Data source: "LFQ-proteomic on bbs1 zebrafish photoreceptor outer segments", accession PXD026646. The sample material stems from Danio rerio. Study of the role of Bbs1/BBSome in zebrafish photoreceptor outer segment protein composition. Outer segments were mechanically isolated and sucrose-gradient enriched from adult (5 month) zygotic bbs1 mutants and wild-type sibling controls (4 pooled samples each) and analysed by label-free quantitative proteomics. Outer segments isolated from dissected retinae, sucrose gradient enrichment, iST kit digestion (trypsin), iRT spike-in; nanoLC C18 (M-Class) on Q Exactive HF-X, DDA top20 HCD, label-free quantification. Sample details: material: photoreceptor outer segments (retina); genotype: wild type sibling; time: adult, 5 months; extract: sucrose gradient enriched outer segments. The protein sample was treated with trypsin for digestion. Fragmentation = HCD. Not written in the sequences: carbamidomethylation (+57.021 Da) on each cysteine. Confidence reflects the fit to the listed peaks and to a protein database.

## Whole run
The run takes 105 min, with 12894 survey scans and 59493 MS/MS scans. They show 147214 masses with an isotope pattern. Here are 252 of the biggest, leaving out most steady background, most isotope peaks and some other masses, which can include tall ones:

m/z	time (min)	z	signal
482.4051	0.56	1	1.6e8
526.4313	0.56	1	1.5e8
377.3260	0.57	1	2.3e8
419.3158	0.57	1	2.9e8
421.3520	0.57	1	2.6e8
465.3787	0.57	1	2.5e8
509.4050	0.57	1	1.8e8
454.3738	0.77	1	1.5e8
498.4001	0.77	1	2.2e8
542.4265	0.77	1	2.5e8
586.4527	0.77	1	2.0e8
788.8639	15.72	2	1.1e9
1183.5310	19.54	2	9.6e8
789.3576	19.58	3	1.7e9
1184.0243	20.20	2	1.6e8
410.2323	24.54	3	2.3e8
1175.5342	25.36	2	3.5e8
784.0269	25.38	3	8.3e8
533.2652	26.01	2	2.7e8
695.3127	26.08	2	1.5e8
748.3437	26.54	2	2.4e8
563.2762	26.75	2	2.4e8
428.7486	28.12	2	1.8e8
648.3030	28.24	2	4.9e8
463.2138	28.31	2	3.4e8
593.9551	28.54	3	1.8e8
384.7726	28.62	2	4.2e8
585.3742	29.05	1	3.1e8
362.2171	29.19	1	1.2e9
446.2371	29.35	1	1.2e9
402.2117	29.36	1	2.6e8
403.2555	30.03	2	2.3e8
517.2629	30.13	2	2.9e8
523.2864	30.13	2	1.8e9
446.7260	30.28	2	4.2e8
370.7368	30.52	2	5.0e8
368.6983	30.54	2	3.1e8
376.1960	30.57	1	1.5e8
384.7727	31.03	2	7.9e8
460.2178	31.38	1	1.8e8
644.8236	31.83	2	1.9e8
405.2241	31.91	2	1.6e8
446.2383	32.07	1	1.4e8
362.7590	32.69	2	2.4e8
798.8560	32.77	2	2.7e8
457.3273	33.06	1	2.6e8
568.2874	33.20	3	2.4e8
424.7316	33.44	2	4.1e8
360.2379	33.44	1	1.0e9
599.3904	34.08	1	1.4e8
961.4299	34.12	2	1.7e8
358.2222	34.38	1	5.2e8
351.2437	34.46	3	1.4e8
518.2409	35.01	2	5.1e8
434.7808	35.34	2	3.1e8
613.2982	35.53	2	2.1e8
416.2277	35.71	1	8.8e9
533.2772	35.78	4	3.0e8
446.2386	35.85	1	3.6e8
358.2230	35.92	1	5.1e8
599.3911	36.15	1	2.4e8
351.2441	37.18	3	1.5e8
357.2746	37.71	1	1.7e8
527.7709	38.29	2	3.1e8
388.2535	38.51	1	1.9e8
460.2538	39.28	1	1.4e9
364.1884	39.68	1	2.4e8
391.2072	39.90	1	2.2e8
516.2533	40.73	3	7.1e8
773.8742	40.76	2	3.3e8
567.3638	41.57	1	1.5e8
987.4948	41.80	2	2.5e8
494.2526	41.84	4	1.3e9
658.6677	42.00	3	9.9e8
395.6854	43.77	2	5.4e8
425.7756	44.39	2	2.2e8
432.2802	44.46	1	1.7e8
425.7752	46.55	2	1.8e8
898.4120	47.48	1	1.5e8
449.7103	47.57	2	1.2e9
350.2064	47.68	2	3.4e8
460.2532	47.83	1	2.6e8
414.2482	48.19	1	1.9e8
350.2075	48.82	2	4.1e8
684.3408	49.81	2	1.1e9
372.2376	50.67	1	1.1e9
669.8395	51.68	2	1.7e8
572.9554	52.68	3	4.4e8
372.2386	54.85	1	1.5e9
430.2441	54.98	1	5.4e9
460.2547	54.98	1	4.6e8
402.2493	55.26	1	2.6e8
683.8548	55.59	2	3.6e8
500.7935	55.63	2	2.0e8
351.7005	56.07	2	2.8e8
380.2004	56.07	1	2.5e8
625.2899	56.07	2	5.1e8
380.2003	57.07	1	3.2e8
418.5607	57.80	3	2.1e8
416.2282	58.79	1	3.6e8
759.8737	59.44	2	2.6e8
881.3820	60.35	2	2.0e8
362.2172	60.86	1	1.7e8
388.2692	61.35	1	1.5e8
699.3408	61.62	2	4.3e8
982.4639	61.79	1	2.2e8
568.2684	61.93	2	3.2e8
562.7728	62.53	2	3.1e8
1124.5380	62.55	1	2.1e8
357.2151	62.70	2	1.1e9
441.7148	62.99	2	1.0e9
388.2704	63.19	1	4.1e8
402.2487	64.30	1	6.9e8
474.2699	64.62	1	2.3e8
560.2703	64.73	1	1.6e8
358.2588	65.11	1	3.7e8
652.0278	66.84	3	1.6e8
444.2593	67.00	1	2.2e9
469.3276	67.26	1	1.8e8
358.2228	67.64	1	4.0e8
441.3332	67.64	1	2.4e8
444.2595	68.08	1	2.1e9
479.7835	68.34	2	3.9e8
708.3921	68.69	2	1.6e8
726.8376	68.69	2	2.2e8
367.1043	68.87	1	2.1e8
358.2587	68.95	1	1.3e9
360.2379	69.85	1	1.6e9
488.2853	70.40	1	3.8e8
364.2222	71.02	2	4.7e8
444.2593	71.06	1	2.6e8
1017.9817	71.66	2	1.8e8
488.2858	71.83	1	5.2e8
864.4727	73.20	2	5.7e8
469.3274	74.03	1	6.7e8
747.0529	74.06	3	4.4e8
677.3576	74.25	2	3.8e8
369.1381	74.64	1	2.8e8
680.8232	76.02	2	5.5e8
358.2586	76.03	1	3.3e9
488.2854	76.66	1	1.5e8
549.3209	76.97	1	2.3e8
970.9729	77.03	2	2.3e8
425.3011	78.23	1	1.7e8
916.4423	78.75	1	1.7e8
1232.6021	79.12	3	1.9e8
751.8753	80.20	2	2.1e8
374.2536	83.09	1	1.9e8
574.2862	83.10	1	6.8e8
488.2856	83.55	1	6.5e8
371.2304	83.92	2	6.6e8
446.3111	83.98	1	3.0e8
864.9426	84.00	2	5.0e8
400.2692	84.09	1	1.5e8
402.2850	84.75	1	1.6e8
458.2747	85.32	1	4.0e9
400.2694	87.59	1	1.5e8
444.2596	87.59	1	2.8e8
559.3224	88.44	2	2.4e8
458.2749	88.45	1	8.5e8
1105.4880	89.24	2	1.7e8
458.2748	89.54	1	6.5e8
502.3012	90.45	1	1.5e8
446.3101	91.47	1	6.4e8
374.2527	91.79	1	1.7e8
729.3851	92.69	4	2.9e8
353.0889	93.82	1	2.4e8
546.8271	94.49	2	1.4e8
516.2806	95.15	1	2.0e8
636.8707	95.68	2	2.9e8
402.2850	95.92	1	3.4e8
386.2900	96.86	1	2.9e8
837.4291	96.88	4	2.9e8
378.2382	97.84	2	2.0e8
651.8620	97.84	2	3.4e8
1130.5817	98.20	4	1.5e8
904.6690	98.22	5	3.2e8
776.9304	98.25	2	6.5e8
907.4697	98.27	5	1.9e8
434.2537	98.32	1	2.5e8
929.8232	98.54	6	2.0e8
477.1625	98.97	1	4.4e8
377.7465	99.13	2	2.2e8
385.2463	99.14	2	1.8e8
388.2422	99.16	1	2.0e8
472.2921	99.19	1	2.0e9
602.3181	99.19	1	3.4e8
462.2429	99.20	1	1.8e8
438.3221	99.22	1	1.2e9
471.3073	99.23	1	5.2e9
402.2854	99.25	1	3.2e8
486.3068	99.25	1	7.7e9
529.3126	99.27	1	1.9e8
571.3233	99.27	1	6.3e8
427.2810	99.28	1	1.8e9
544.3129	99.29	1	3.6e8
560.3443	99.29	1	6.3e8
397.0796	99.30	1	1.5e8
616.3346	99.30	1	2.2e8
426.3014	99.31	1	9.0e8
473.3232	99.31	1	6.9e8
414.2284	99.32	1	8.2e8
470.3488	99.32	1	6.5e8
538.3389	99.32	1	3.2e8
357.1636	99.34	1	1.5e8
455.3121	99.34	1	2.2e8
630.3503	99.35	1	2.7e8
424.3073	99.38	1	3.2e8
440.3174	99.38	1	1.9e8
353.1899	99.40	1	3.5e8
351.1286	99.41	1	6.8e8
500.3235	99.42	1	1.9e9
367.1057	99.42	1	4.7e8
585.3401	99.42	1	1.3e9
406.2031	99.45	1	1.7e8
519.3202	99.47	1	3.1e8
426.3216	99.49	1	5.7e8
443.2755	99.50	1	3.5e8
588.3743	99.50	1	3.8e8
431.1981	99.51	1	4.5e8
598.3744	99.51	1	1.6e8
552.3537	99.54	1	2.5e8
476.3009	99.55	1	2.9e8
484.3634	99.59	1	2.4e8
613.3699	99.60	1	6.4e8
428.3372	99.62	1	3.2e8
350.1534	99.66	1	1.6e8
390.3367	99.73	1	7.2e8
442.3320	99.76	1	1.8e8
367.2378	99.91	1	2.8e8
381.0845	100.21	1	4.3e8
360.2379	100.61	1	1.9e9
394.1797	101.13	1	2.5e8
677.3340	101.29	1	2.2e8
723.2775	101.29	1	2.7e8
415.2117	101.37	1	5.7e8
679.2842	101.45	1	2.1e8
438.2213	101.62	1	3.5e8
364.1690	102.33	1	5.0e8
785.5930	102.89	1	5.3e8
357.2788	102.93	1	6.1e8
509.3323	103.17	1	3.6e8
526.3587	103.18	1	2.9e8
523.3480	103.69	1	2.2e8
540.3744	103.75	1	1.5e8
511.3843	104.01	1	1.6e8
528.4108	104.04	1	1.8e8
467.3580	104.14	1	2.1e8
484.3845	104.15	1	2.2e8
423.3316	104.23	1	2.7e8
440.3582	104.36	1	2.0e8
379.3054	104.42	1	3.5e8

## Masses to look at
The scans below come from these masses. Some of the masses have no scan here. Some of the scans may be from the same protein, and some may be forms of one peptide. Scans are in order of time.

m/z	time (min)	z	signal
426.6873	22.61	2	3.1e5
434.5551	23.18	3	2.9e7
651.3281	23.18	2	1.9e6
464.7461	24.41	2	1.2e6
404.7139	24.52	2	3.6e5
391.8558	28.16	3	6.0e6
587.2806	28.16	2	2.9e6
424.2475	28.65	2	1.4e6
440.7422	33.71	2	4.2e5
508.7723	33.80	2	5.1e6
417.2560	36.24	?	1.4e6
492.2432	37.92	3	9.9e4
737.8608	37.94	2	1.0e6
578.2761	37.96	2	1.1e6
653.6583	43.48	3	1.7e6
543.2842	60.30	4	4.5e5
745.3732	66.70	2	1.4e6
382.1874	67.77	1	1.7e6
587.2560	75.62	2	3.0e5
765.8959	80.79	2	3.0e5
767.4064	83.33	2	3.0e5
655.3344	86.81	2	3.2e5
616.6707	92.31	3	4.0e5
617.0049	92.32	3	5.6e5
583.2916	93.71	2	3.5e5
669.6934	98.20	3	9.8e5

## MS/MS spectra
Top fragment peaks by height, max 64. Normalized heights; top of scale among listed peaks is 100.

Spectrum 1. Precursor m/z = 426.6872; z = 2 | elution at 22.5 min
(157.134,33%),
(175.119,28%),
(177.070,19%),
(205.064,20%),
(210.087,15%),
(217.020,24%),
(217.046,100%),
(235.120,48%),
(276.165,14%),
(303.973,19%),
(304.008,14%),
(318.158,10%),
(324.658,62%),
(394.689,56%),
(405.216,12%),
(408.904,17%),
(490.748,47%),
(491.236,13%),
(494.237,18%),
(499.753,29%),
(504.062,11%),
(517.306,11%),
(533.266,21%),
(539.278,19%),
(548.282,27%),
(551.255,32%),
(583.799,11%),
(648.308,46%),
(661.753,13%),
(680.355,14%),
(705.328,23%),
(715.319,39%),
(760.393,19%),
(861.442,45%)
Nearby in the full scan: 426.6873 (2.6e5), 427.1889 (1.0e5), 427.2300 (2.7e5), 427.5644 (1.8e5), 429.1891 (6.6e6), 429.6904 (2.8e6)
Best candidate: M(ox)GPGGFDR [99%]
Annotated peaks: 175.119 y1+ | 177.070 a2+ | 205.064 b2+ | 324.658 y6++ | 394.689 parent-CH4SO++ | 494.237 y4+ | 551.255 y5+ | 648.308 y6+ | 705.328 y7+

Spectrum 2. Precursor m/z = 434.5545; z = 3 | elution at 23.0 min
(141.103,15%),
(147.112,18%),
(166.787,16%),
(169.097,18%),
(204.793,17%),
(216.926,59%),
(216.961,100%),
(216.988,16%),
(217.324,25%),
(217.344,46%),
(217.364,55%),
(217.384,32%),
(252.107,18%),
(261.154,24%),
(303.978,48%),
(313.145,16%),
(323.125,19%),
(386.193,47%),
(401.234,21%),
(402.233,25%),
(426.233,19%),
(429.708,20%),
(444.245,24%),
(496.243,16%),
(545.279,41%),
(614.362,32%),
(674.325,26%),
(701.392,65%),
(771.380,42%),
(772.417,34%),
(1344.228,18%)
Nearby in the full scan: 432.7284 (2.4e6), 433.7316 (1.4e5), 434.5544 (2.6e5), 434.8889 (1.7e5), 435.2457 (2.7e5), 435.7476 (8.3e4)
Best candidate: KSDLSPEFHNK [99%]
Annotated peaks: 147.112 y1+ | 261.154 y2+ | 313.145 b3-H2O+ | 386.193 y6++ | 426.233 b4-H2O+ | 429.708 y7++ | 444.245 b4+ | 545.279 y4+ | 674.325 y5+ | 771.380 y6+

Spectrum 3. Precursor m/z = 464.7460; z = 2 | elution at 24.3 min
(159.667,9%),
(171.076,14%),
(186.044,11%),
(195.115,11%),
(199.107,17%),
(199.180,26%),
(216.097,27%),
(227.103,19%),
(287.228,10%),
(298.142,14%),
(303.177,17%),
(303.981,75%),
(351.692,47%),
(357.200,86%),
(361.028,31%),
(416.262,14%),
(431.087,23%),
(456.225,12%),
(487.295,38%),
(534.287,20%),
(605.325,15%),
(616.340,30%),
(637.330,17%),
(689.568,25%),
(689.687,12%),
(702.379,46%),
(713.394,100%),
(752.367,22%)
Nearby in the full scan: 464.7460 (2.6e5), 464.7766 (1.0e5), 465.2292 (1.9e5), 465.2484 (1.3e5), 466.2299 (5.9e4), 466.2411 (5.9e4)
Best candidate: TNPEAIAGR [99%]
Annotated peaks: 199.107 int. PE-CO | 216.097 b2+ | 227.103 int. PE | 298.142 int. PEA | 303.177 y3+ | 357.200 y7++ | 416.262 y4+ | 487.295 y5+ | 616.340 y6+ | 713.394 y7+

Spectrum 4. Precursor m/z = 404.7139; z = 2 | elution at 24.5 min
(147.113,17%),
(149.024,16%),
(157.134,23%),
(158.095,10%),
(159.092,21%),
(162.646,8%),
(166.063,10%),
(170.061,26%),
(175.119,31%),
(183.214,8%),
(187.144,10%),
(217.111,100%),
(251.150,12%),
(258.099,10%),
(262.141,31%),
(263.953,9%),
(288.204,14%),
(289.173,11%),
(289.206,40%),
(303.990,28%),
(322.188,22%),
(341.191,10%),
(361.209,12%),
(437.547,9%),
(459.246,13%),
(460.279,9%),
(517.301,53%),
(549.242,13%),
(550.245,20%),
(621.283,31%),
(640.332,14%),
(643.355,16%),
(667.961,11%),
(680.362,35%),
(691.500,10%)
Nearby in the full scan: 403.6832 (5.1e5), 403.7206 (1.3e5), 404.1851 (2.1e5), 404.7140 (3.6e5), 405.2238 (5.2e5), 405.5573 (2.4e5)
Best candidate: GAYGVVDK [99%]
Annotated peaks: 147.113 y1+ | 262.141 y2+ | 361.209 y3+ | 460.279 y4+ | 517.301 y5+ | 680.362 y6+

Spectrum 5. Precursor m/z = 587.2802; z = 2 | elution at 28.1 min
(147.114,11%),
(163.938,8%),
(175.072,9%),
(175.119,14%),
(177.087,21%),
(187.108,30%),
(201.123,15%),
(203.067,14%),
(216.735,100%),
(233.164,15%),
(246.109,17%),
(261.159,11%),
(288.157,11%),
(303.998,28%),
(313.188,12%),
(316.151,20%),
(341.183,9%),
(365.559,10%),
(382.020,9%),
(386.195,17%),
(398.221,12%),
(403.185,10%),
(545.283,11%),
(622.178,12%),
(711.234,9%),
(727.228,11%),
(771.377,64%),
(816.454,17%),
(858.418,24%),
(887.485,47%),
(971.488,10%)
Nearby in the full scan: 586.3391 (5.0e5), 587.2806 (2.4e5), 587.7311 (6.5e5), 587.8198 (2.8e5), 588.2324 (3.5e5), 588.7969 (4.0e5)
Against scan 2, the neutral mass is about 128.10 Da lighter. Shared peaks include scan 2's y1+, y2+, y4+, y6+ and y6++. Moved by the same mass: that scan's b4+ to 316.151 (b3+ here).
Best candidate: SDLSPEFHNK [99%]
Annotated peaks: 147.114 y1+ | 175.072 a2+ | 203.067 b2+ | 261.159 y2+ | 288.157 a3+ | 316.151 b3+ | 386.195 y6++ | 398.221 y3+ | 403.185 b4+ | 545.283 y4+ | 771.377 y6+ | 858.418 y7+ | 971.488 y8+

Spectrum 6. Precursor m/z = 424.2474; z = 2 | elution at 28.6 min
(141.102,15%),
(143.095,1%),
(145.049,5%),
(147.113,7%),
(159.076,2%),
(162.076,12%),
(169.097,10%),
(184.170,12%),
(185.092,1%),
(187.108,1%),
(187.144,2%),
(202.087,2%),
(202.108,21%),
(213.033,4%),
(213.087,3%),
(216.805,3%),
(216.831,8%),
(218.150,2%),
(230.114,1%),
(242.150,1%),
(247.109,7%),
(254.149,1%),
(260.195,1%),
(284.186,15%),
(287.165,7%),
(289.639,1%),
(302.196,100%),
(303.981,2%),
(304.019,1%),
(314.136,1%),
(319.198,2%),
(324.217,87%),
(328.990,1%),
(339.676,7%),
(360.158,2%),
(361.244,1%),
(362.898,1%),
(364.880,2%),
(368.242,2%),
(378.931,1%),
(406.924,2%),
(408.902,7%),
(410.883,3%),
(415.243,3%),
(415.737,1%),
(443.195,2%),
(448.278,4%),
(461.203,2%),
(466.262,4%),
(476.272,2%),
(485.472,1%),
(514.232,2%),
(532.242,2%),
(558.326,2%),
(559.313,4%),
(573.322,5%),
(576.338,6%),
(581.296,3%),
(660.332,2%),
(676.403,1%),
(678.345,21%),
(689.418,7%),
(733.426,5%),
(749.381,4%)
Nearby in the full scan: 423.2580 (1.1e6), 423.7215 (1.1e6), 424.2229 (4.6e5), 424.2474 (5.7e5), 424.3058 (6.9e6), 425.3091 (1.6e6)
Best candidate: GTLQTSLK [90%]
Annotated peaks: 147.113 y1+ | 159.076 b2+ | 254.149 b3-H2O+ | 260.195 y2+ | 415.243 parent-H2O++ | 415.737 parent-NH3++ | 448.278 y4+ | 558.326 y5-H2O+ | 559.313 y5-NH3+ | 576.338 y5+ | 689.418 y6+

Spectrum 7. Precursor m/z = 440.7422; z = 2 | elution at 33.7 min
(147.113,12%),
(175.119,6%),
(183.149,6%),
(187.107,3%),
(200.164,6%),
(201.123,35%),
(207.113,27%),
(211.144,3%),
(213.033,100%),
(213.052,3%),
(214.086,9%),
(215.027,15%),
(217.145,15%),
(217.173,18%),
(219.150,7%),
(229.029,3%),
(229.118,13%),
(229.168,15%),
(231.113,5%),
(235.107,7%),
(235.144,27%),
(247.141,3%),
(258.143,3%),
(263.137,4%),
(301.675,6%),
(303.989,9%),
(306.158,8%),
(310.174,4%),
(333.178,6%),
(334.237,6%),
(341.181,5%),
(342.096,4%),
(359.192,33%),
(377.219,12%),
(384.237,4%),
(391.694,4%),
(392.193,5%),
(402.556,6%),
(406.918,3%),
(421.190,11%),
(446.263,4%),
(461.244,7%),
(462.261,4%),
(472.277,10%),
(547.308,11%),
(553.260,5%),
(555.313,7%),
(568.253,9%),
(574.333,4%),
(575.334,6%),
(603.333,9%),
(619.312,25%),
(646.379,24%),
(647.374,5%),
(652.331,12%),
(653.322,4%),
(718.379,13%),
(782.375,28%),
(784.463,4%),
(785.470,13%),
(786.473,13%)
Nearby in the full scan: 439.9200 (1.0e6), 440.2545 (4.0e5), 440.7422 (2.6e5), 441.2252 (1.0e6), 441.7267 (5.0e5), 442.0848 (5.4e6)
Best candidate: AYVTIGEK [90%]
Annotated peaks: 147.113 y1+ | 207.113 a2+ | 235.107 b2+ | 258.143 y2-H2O+ | 333.178 y3+ | 446.263 y4+ | 547.308 y5+ | 646.379 y6+

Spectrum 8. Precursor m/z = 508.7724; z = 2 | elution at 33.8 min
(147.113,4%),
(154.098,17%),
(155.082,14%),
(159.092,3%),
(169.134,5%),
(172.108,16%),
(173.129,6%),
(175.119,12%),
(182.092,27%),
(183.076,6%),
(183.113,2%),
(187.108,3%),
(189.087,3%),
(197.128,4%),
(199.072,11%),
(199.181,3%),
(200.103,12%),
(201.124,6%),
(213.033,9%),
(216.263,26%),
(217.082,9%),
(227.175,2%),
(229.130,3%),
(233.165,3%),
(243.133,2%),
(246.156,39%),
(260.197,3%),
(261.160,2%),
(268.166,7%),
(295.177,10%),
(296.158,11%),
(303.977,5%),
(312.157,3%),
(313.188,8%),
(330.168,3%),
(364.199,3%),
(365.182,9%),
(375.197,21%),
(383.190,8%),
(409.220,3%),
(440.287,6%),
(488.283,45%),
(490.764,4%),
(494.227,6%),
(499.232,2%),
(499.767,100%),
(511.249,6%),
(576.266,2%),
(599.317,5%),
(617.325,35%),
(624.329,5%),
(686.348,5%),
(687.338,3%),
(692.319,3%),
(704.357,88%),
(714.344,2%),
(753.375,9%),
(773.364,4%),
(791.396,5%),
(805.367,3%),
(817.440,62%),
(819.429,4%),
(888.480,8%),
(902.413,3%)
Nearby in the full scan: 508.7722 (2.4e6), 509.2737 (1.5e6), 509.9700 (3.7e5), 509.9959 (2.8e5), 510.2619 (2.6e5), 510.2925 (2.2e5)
Best candidate: QALSEIEAR [99%]
Annotated peaks: 172.108 a2+ | 173.129 int. LS-CO | 175.119 y1+ | 182.092 b2-H2O+ | 183.076 b2-NH3+ | 183.113 int. LS-H2O | 189.087 int. SE-CO | 199.072 int. SE-H2O | 200.103 b2+ | 201.124 int. LS | 217.082 int. SE | 229.130 y2-NH3+ | 243.133 int. EI | 246.156 y2+ | 295.177 b3-H2O+ | 296.158 b3-NH3+ | 312.157 int. LSE-H2O | 313.188 b3+ | 330.168 int. LSE | 375.197 y3+ | 383.190 b4-NH3+ | 409.220 y7++ | 488.283 y4+ | 499.767 parent-H2O++ | 511.249 b5-H2O+ | 599.317 y5-H2O+ | 617.325 y5+ | 624.329 b6-H2O+ | 686.348 y6-H2O+ | 687.338 y6-NH3+ | 704.357 y6+ | 753.375 b7-H2O+ | 817.440 y7+ | 888.480 y8+

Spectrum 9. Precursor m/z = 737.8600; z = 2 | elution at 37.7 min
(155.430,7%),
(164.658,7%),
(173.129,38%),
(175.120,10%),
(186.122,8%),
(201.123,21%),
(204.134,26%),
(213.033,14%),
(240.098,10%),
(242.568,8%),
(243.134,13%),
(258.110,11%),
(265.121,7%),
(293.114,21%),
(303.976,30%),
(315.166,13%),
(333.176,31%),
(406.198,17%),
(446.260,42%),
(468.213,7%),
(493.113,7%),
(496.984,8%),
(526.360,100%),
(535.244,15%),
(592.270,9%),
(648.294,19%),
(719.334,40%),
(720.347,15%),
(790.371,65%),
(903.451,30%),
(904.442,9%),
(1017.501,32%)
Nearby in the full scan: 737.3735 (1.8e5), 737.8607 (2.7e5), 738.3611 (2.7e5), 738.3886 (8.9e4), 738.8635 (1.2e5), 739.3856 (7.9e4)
Best candidate: SIEQNLAANTEER [99%]
Annotated peaks: 173.129 a2+ | 175.120 y1+ | 201.123 b2+ | 648.294 y5+ | 719.334 y6+ | 790.371 y7+ | 903.451 y8+ | 1017.501 y9+

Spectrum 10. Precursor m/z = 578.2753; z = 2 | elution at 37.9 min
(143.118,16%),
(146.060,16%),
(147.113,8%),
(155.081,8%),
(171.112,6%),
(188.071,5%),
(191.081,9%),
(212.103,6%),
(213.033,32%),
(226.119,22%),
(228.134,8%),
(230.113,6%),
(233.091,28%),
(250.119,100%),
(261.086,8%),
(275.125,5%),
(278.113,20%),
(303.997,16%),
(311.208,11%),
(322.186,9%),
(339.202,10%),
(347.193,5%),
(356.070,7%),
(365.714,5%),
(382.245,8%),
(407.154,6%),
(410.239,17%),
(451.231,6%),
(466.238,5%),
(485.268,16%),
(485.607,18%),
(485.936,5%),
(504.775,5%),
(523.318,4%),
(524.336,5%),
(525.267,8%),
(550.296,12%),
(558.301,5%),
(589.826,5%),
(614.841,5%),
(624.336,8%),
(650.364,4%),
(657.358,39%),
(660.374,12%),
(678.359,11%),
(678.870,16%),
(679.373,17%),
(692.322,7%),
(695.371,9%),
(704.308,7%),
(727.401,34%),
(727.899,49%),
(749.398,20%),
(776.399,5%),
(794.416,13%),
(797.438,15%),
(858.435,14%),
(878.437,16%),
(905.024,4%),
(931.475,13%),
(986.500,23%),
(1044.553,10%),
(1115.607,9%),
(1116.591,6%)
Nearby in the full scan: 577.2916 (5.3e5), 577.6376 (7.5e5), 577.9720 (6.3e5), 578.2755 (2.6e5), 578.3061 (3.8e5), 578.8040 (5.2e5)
Best candidate: YNEAQVEFR [99%]
Annotated peaks: 250.119 a2+ | 261.086 b2-NH3+ | 278.113 b2+ | 322.186 y2+ | 407.154 b3+ | 451.231 y3+ | 550.296 y4+ | 678.359 y5+ | 749.398 y6+ | 878.437 y7+

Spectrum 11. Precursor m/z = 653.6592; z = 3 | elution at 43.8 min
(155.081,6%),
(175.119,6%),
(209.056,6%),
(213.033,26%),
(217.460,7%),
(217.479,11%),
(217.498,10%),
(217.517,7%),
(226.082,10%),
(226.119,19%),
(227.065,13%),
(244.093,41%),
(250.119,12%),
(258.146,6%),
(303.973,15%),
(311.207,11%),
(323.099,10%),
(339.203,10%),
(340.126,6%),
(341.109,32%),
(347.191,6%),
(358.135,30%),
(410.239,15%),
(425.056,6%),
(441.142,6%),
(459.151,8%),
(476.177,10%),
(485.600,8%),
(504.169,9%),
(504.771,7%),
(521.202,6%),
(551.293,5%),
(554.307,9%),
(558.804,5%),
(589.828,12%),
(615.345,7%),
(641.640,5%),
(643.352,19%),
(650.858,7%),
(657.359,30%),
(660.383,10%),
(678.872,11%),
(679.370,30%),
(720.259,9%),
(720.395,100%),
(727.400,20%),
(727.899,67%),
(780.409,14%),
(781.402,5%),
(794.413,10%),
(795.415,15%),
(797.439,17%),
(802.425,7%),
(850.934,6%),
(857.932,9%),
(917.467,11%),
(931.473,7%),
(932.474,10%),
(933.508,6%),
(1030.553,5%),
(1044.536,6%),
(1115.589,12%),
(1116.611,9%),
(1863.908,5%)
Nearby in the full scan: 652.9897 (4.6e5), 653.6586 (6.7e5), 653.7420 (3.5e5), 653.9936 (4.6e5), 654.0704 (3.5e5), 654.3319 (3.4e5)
Best candidate: no reliable match

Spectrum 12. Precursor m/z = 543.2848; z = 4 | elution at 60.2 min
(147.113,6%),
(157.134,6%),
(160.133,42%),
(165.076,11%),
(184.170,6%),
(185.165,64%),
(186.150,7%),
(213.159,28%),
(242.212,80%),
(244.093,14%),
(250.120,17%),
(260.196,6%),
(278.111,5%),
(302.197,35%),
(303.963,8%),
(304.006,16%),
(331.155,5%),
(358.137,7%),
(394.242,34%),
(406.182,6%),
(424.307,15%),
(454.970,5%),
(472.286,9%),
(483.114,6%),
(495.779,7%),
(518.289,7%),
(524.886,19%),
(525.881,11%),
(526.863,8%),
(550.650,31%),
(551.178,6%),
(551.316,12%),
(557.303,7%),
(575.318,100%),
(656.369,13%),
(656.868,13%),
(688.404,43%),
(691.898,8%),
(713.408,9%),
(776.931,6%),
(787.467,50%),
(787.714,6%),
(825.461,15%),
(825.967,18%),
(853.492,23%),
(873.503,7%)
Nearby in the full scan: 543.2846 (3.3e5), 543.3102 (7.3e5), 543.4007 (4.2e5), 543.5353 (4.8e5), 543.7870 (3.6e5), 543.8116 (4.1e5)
Best candidate: unidentified

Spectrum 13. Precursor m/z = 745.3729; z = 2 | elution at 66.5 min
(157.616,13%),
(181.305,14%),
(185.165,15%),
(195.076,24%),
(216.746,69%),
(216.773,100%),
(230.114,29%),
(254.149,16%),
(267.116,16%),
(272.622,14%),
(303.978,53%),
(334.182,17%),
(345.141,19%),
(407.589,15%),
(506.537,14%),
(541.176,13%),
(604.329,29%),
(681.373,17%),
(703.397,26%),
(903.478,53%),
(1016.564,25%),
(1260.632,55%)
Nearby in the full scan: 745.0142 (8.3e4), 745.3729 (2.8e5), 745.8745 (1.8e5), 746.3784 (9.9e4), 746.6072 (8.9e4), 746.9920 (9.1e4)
Best candidate: TQDELEAVTNEIK [99%]
Annotated peaks: 230.114 b2+ | 345.141 b3+ | 604.329 y5+ | 703.397 y6+ | 903.478 y8+ | 1016.564 y9+ | 1260.632 y11+

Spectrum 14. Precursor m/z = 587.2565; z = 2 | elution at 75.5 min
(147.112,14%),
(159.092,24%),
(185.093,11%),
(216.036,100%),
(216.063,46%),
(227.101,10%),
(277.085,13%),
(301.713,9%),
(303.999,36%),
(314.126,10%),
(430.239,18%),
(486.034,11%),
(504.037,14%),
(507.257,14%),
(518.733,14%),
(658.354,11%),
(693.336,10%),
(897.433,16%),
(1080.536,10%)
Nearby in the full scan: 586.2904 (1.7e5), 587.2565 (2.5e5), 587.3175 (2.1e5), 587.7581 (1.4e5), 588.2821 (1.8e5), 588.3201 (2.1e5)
Best candidate: M(ox)EGFWSSWK [99%]
Annotated peaks: 147.112 y1+ | 159.092 immonium W | 277.085 b2+ | 507.257 y4+ | 693.336 y5+ | 897.433 y7+

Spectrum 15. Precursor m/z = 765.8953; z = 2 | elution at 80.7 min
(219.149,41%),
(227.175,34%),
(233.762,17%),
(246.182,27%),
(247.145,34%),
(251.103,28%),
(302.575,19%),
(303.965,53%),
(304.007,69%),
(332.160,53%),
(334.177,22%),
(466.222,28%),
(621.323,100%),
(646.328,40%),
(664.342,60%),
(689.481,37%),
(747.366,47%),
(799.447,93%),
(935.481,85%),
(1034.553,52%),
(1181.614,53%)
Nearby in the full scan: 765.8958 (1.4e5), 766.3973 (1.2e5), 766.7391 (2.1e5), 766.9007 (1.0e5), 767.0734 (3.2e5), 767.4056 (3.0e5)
Best candidate: YSVFVSNIPYDVK [99%]
Annotated peaks: 219.149 int. VF-CO | 246.182 y2+ | 247.145 int. VF | 251.103 b2+ | 332.160 b3-H2O+ | 334.177 int. SVF | 621.323 y5+ | 935.481 y8+ | 1034.553 y9+ | 1181.614 y10+

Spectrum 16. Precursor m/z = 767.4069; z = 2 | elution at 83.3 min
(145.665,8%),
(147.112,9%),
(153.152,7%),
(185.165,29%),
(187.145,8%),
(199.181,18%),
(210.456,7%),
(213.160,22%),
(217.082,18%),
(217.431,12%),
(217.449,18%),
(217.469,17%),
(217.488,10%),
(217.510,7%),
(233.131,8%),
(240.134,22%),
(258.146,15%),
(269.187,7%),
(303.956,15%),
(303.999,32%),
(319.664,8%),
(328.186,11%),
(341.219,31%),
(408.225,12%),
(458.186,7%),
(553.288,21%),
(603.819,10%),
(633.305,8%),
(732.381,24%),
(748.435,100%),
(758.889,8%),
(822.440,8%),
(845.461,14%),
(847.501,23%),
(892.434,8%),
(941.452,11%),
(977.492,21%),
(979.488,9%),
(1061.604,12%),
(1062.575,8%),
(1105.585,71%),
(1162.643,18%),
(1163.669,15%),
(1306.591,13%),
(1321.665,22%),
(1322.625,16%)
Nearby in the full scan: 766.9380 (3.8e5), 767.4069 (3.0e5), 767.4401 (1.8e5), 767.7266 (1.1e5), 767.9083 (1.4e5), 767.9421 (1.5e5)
Best candidate: VLDTPYLVNSAWR [99%]
Annotated peaks: 185.165 a2+ | 213.160 b2+ | 328.186 b3+ | 553.288 y9++ | 603.819 y10++ | 633.305 y5+ | 732.381 y6+ | 758.889 parent-NH3++ | 845.461 y7+ | 1105.585 y9+ | 1321.665 y11+
Likely interfering peptide: GSLLTDVVPPVNPPK/2 at m/z 766.94, with 147.112 y1+ | 258.146 b3+ | 341.219 y3+ | 748.435 y7+ | 847.501 y8+ | 1061.604 y10+ | 1162.643 y11+

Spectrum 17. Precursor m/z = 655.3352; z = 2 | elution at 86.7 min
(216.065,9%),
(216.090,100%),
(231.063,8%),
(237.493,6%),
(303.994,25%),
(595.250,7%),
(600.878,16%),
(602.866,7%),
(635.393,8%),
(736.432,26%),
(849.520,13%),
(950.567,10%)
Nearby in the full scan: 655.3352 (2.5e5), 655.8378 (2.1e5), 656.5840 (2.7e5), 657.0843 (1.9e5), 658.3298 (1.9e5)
Best candidate: DDETLTAYLLR [99%]
Annotated peaks: 231.063 b2+ | 635.393 y5+ | 736.432 y6+ | 849.520 y7+ | 950.567 y8+

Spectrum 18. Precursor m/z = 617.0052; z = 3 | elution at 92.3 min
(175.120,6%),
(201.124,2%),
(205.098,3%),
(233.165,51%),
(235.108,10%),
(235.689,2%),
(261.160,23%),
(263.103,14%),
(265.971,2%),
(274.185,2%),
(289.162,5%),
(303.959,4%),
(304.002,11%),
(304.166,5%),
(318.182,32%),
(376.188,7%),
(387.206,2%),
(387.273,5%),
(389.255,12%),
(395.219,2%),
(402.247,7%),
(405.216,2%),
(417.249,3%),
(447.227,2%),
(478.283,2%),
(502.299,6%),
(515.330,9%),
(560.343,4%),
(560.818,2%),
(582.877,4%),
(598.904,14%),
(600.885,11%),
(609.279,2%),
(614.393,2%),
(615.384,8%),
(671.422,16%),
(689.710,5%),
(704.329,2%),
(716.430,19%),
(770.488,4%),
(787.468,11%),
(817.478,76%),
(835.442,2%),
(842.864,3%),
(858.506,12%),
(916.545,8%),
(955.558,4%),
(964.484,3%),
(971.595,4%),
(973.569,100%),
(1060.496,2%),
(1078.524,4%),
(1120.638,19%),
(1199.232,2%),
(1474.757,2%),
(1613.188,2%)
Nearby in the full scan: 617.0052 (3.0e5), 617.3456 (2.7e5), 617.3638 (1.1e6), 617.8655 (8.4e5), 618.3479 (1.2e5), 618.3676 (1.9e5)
Best candidate: EQVLHDLENVGVILGGR selected as M+1 [90%]
Annotated peaks: 175.120 y1+ | 289.162 y3+ | 304.166 b5++ | 402.247 y4+ | 515.330 y5+ | 614.393 y6+ | 671.422 y7+ | 704.329 b6-H2O+ | 770.488 y8+ | 835.442 b7+ | 964.484 b8+ | 1060.496 b9-H2O+ | 1078.524 b9+

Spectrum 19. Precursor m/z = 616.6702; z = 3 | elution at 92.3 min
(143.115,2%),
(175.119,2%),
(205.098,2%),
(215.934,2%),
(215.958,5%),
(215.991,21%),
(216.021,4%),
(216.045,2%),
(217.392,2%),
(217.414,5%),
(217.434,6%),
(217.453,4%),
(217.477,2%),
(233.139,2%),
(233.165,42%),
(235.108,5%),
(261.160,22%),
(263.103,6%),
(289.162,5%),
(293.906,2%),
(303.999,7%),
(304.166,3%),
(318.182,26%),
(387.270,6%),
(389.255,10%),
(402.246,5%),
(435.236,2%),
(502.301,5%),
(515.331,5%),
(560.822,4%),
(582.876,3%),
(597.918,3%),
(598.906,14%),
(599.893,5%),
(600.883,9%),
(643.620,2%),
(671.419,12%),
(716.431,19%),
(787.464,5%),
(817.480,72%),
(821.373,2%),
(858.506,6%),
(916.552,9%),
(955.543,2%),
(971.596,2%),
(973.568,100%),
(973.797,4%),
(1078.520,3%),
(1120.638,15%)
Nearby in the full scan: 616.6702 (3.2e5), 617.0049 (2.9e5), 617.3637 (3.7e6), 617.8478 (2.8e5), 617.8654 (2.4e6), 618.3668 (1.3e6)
Best candidate: EQVLHDLENVGVILGGR [80%]
Annotated peaks: 175.119 y1+ | 289.162 y3+ | 304.166 b5++ | 402.246 y4+ | 515.331 y5+ | 671.419 y7+ | 1078.520 b9+
Likely interfering peptide: IFGVTTLDIVR/2 at m/z 617.36, with 261.160 b2+ | 318.182 b3+ | 387.270 y3+ | 502.301 y4+ | 716.431 y6+ | 817.480 y7+ | 916.552 y8+ | 973.568 y9+ | 1120.638 y10+

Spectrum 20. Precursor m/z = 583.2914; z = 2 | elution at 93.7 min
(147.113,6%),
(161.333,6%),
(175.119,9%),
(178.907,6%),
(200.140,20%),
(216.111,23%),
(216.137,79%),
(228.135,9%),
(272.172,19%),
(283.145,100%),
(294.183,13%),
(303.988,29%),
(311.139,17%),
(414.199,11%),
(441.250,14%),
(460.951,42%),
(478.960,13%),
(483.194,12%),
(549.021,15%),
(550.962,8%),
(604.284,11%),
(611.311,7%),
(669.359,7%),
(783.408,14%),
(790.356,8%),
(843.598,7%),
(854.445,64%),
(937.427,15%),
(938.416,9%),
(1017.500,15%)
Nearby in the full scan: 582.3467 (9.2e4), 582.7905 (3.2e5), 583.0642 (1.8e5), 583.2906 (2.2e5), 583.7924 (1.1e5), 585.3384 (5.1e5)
Best candidate: FYANLDFFK selected as M+1 [99%]
Annotated peaks: 147.113 y1+ | 200.140 int. NL-CO | 228.135 int. NL | 283.145 a2+ | 294.183 y2+ | 311.139 b2+ | 414.199 int. ANLD | 441.250 y3+ | 669.359 y5+ | 783.408 y6+ | 854.445 y7+ | 1017.500 y8+

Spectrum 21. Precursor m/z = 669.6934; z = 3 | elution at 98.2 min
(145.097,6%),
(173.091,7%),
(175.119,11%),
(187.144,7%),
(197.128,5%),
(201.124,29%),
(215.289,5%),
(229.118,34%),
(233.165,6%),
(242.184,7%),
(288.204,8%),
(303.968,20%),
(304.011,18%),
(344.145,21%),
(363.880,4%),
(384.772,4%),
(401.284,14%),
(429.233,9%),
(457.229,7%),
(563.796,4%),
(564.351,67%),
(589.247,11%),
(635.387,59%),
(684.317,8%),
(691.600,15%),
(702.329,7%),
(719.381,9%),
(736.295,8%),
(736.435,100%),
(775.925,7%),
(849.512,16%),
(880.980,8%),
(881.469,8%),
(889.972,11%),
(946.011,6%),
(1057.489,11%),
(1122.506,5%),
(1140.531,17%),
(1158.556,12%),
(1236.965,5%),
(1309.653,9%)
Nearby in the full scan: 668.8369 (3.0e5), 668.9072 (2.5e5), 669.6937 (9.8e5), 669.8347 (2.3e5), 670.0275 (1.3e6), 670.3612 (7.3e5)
Relative to scan 17, this peptide measures about 697.40 Da heavier. The peaks in common include scan 17's y5+, y6+ and y7+.
Best candidate: VEDILKDDETLTAYLLR [99%]
Annotated peaks: 145.097 int. TA-CO | 173.091 int. TA | 175.119 y1+ | 201.124 a2+ | 229.118 b2+ | 242.184 int. LK | 288.204 y2+ | 344.145 b3+ | 401.284 y3+ | 429.233 a4+ | 457.229 b4+ | 564.351 y4+ | 635.387 y5+ | 719.381 y12++ | 736.435 y6+ | 775.925 y13++ | 849.512 y7+ | 880.980 y15-H2O++ | 881.469 y15-NH3++ | 889.972 y15++ | 1057.489 b9+ | 1140.531 b10-H2O+ | 1158.556 b10+ | 1309.653 y11+

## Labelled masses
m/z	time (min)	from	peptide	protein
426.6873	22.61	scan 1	M(ox)GPGGFDR	hnrnpm
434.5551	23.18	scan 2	KSDLSPEFHNK	cox7b
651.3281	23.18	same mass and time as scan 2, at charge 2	KSDLSPEFHNK	cox7b
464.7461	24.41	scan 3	TNPEAIAGR	abca4a
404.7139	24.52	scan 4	GAYGVVDK	map2k6
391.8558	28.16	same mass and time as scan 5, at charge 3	SDLSPEFHNK	cox7b
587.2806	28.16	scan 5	SDLSPEFHNK	cox7b
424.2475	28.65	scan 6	GTLQTSLK	prom1a
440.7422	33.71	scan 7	AYVTIGEK	map2k6
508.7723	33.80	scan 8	QALSEIEAR	stx3a
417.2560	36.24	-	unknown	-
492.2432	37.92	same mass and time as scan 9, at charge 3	SIEQNLAANTEER	stx3a
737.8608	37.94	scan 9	SIEQNLAANTEER	stx3a
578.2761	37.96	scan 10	YNEAQVEFR	stx3a
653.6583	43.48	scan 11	unknown	-
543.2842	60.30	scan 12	unknown	-
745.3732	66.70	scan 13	TQDELEAVTNEIK	stx3a
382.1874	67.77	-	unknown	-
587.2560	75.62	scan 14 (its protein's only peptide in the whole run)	M(ox)EGFWSSWK	rtn1b (rests on one peptide)
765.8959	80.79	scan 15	YSVFVSNIPYDVK	hnrnpm
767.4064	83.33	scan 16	VLDTPYLVNSAWR	prom1a
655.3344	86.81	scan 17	DDETLTAYLLR	abca4a
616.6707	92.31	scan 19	EQVLHDLENVGVILGGR (uncertain)	prom1a, if the peptide is right
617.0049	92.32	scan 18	EQVLHDLENVGVILGGR selected as M+1	prom1a
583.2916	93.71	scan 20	FYANLDFFK selected as M+1	abca4a
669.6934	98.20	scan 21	VEDILKDDETLTAYLLR	abca4a

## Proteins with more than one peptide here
- Scans 1 and 15: 2 peptides of Heterogeneous nuclear ribonucleoprotein M (hnrnpm, F1R2E0). These scans cover residues 48-60 and 527-534 of its 715 residues.
- Scans 2 and 5: 2 peptides of Cytochrome c oxidase subunit 7B, mitochondrial (cox7b, B3DJA6). These scans cover residues 58-68 of its 111 residues.
- Scans 3, 17, 20 and 21: 4 peptides of ATP-binding cassette, sub-family A (ABC1), member 4a (abca4a, Q6GML4). These scans cover residues 141-149, 153-169 and 244-252 of its 280 residues.
- Scans 4 and 7: 2 peptides of Dual specificity mitogen-activated protein kinase kinase 6 (map2k6, Q9DGE0). These scans cover residues 64-71 and 89-96 of its 361 residues.
- Scans 6, 16 and 18: 3 peptides of Prominin-1-A (prom1a, Q9W735). These scans cover residues 220-236, 523-535 and 661-668 of its 826 residues. Scan 19 may belong here too.
- Scans 8, 9, 10 and 13: 4 peptides of Syntaxin-3 (stx3a, B8A651). These scans cover residues 70-82, 94-106, 132-140 and 187-195 of its 285 residues.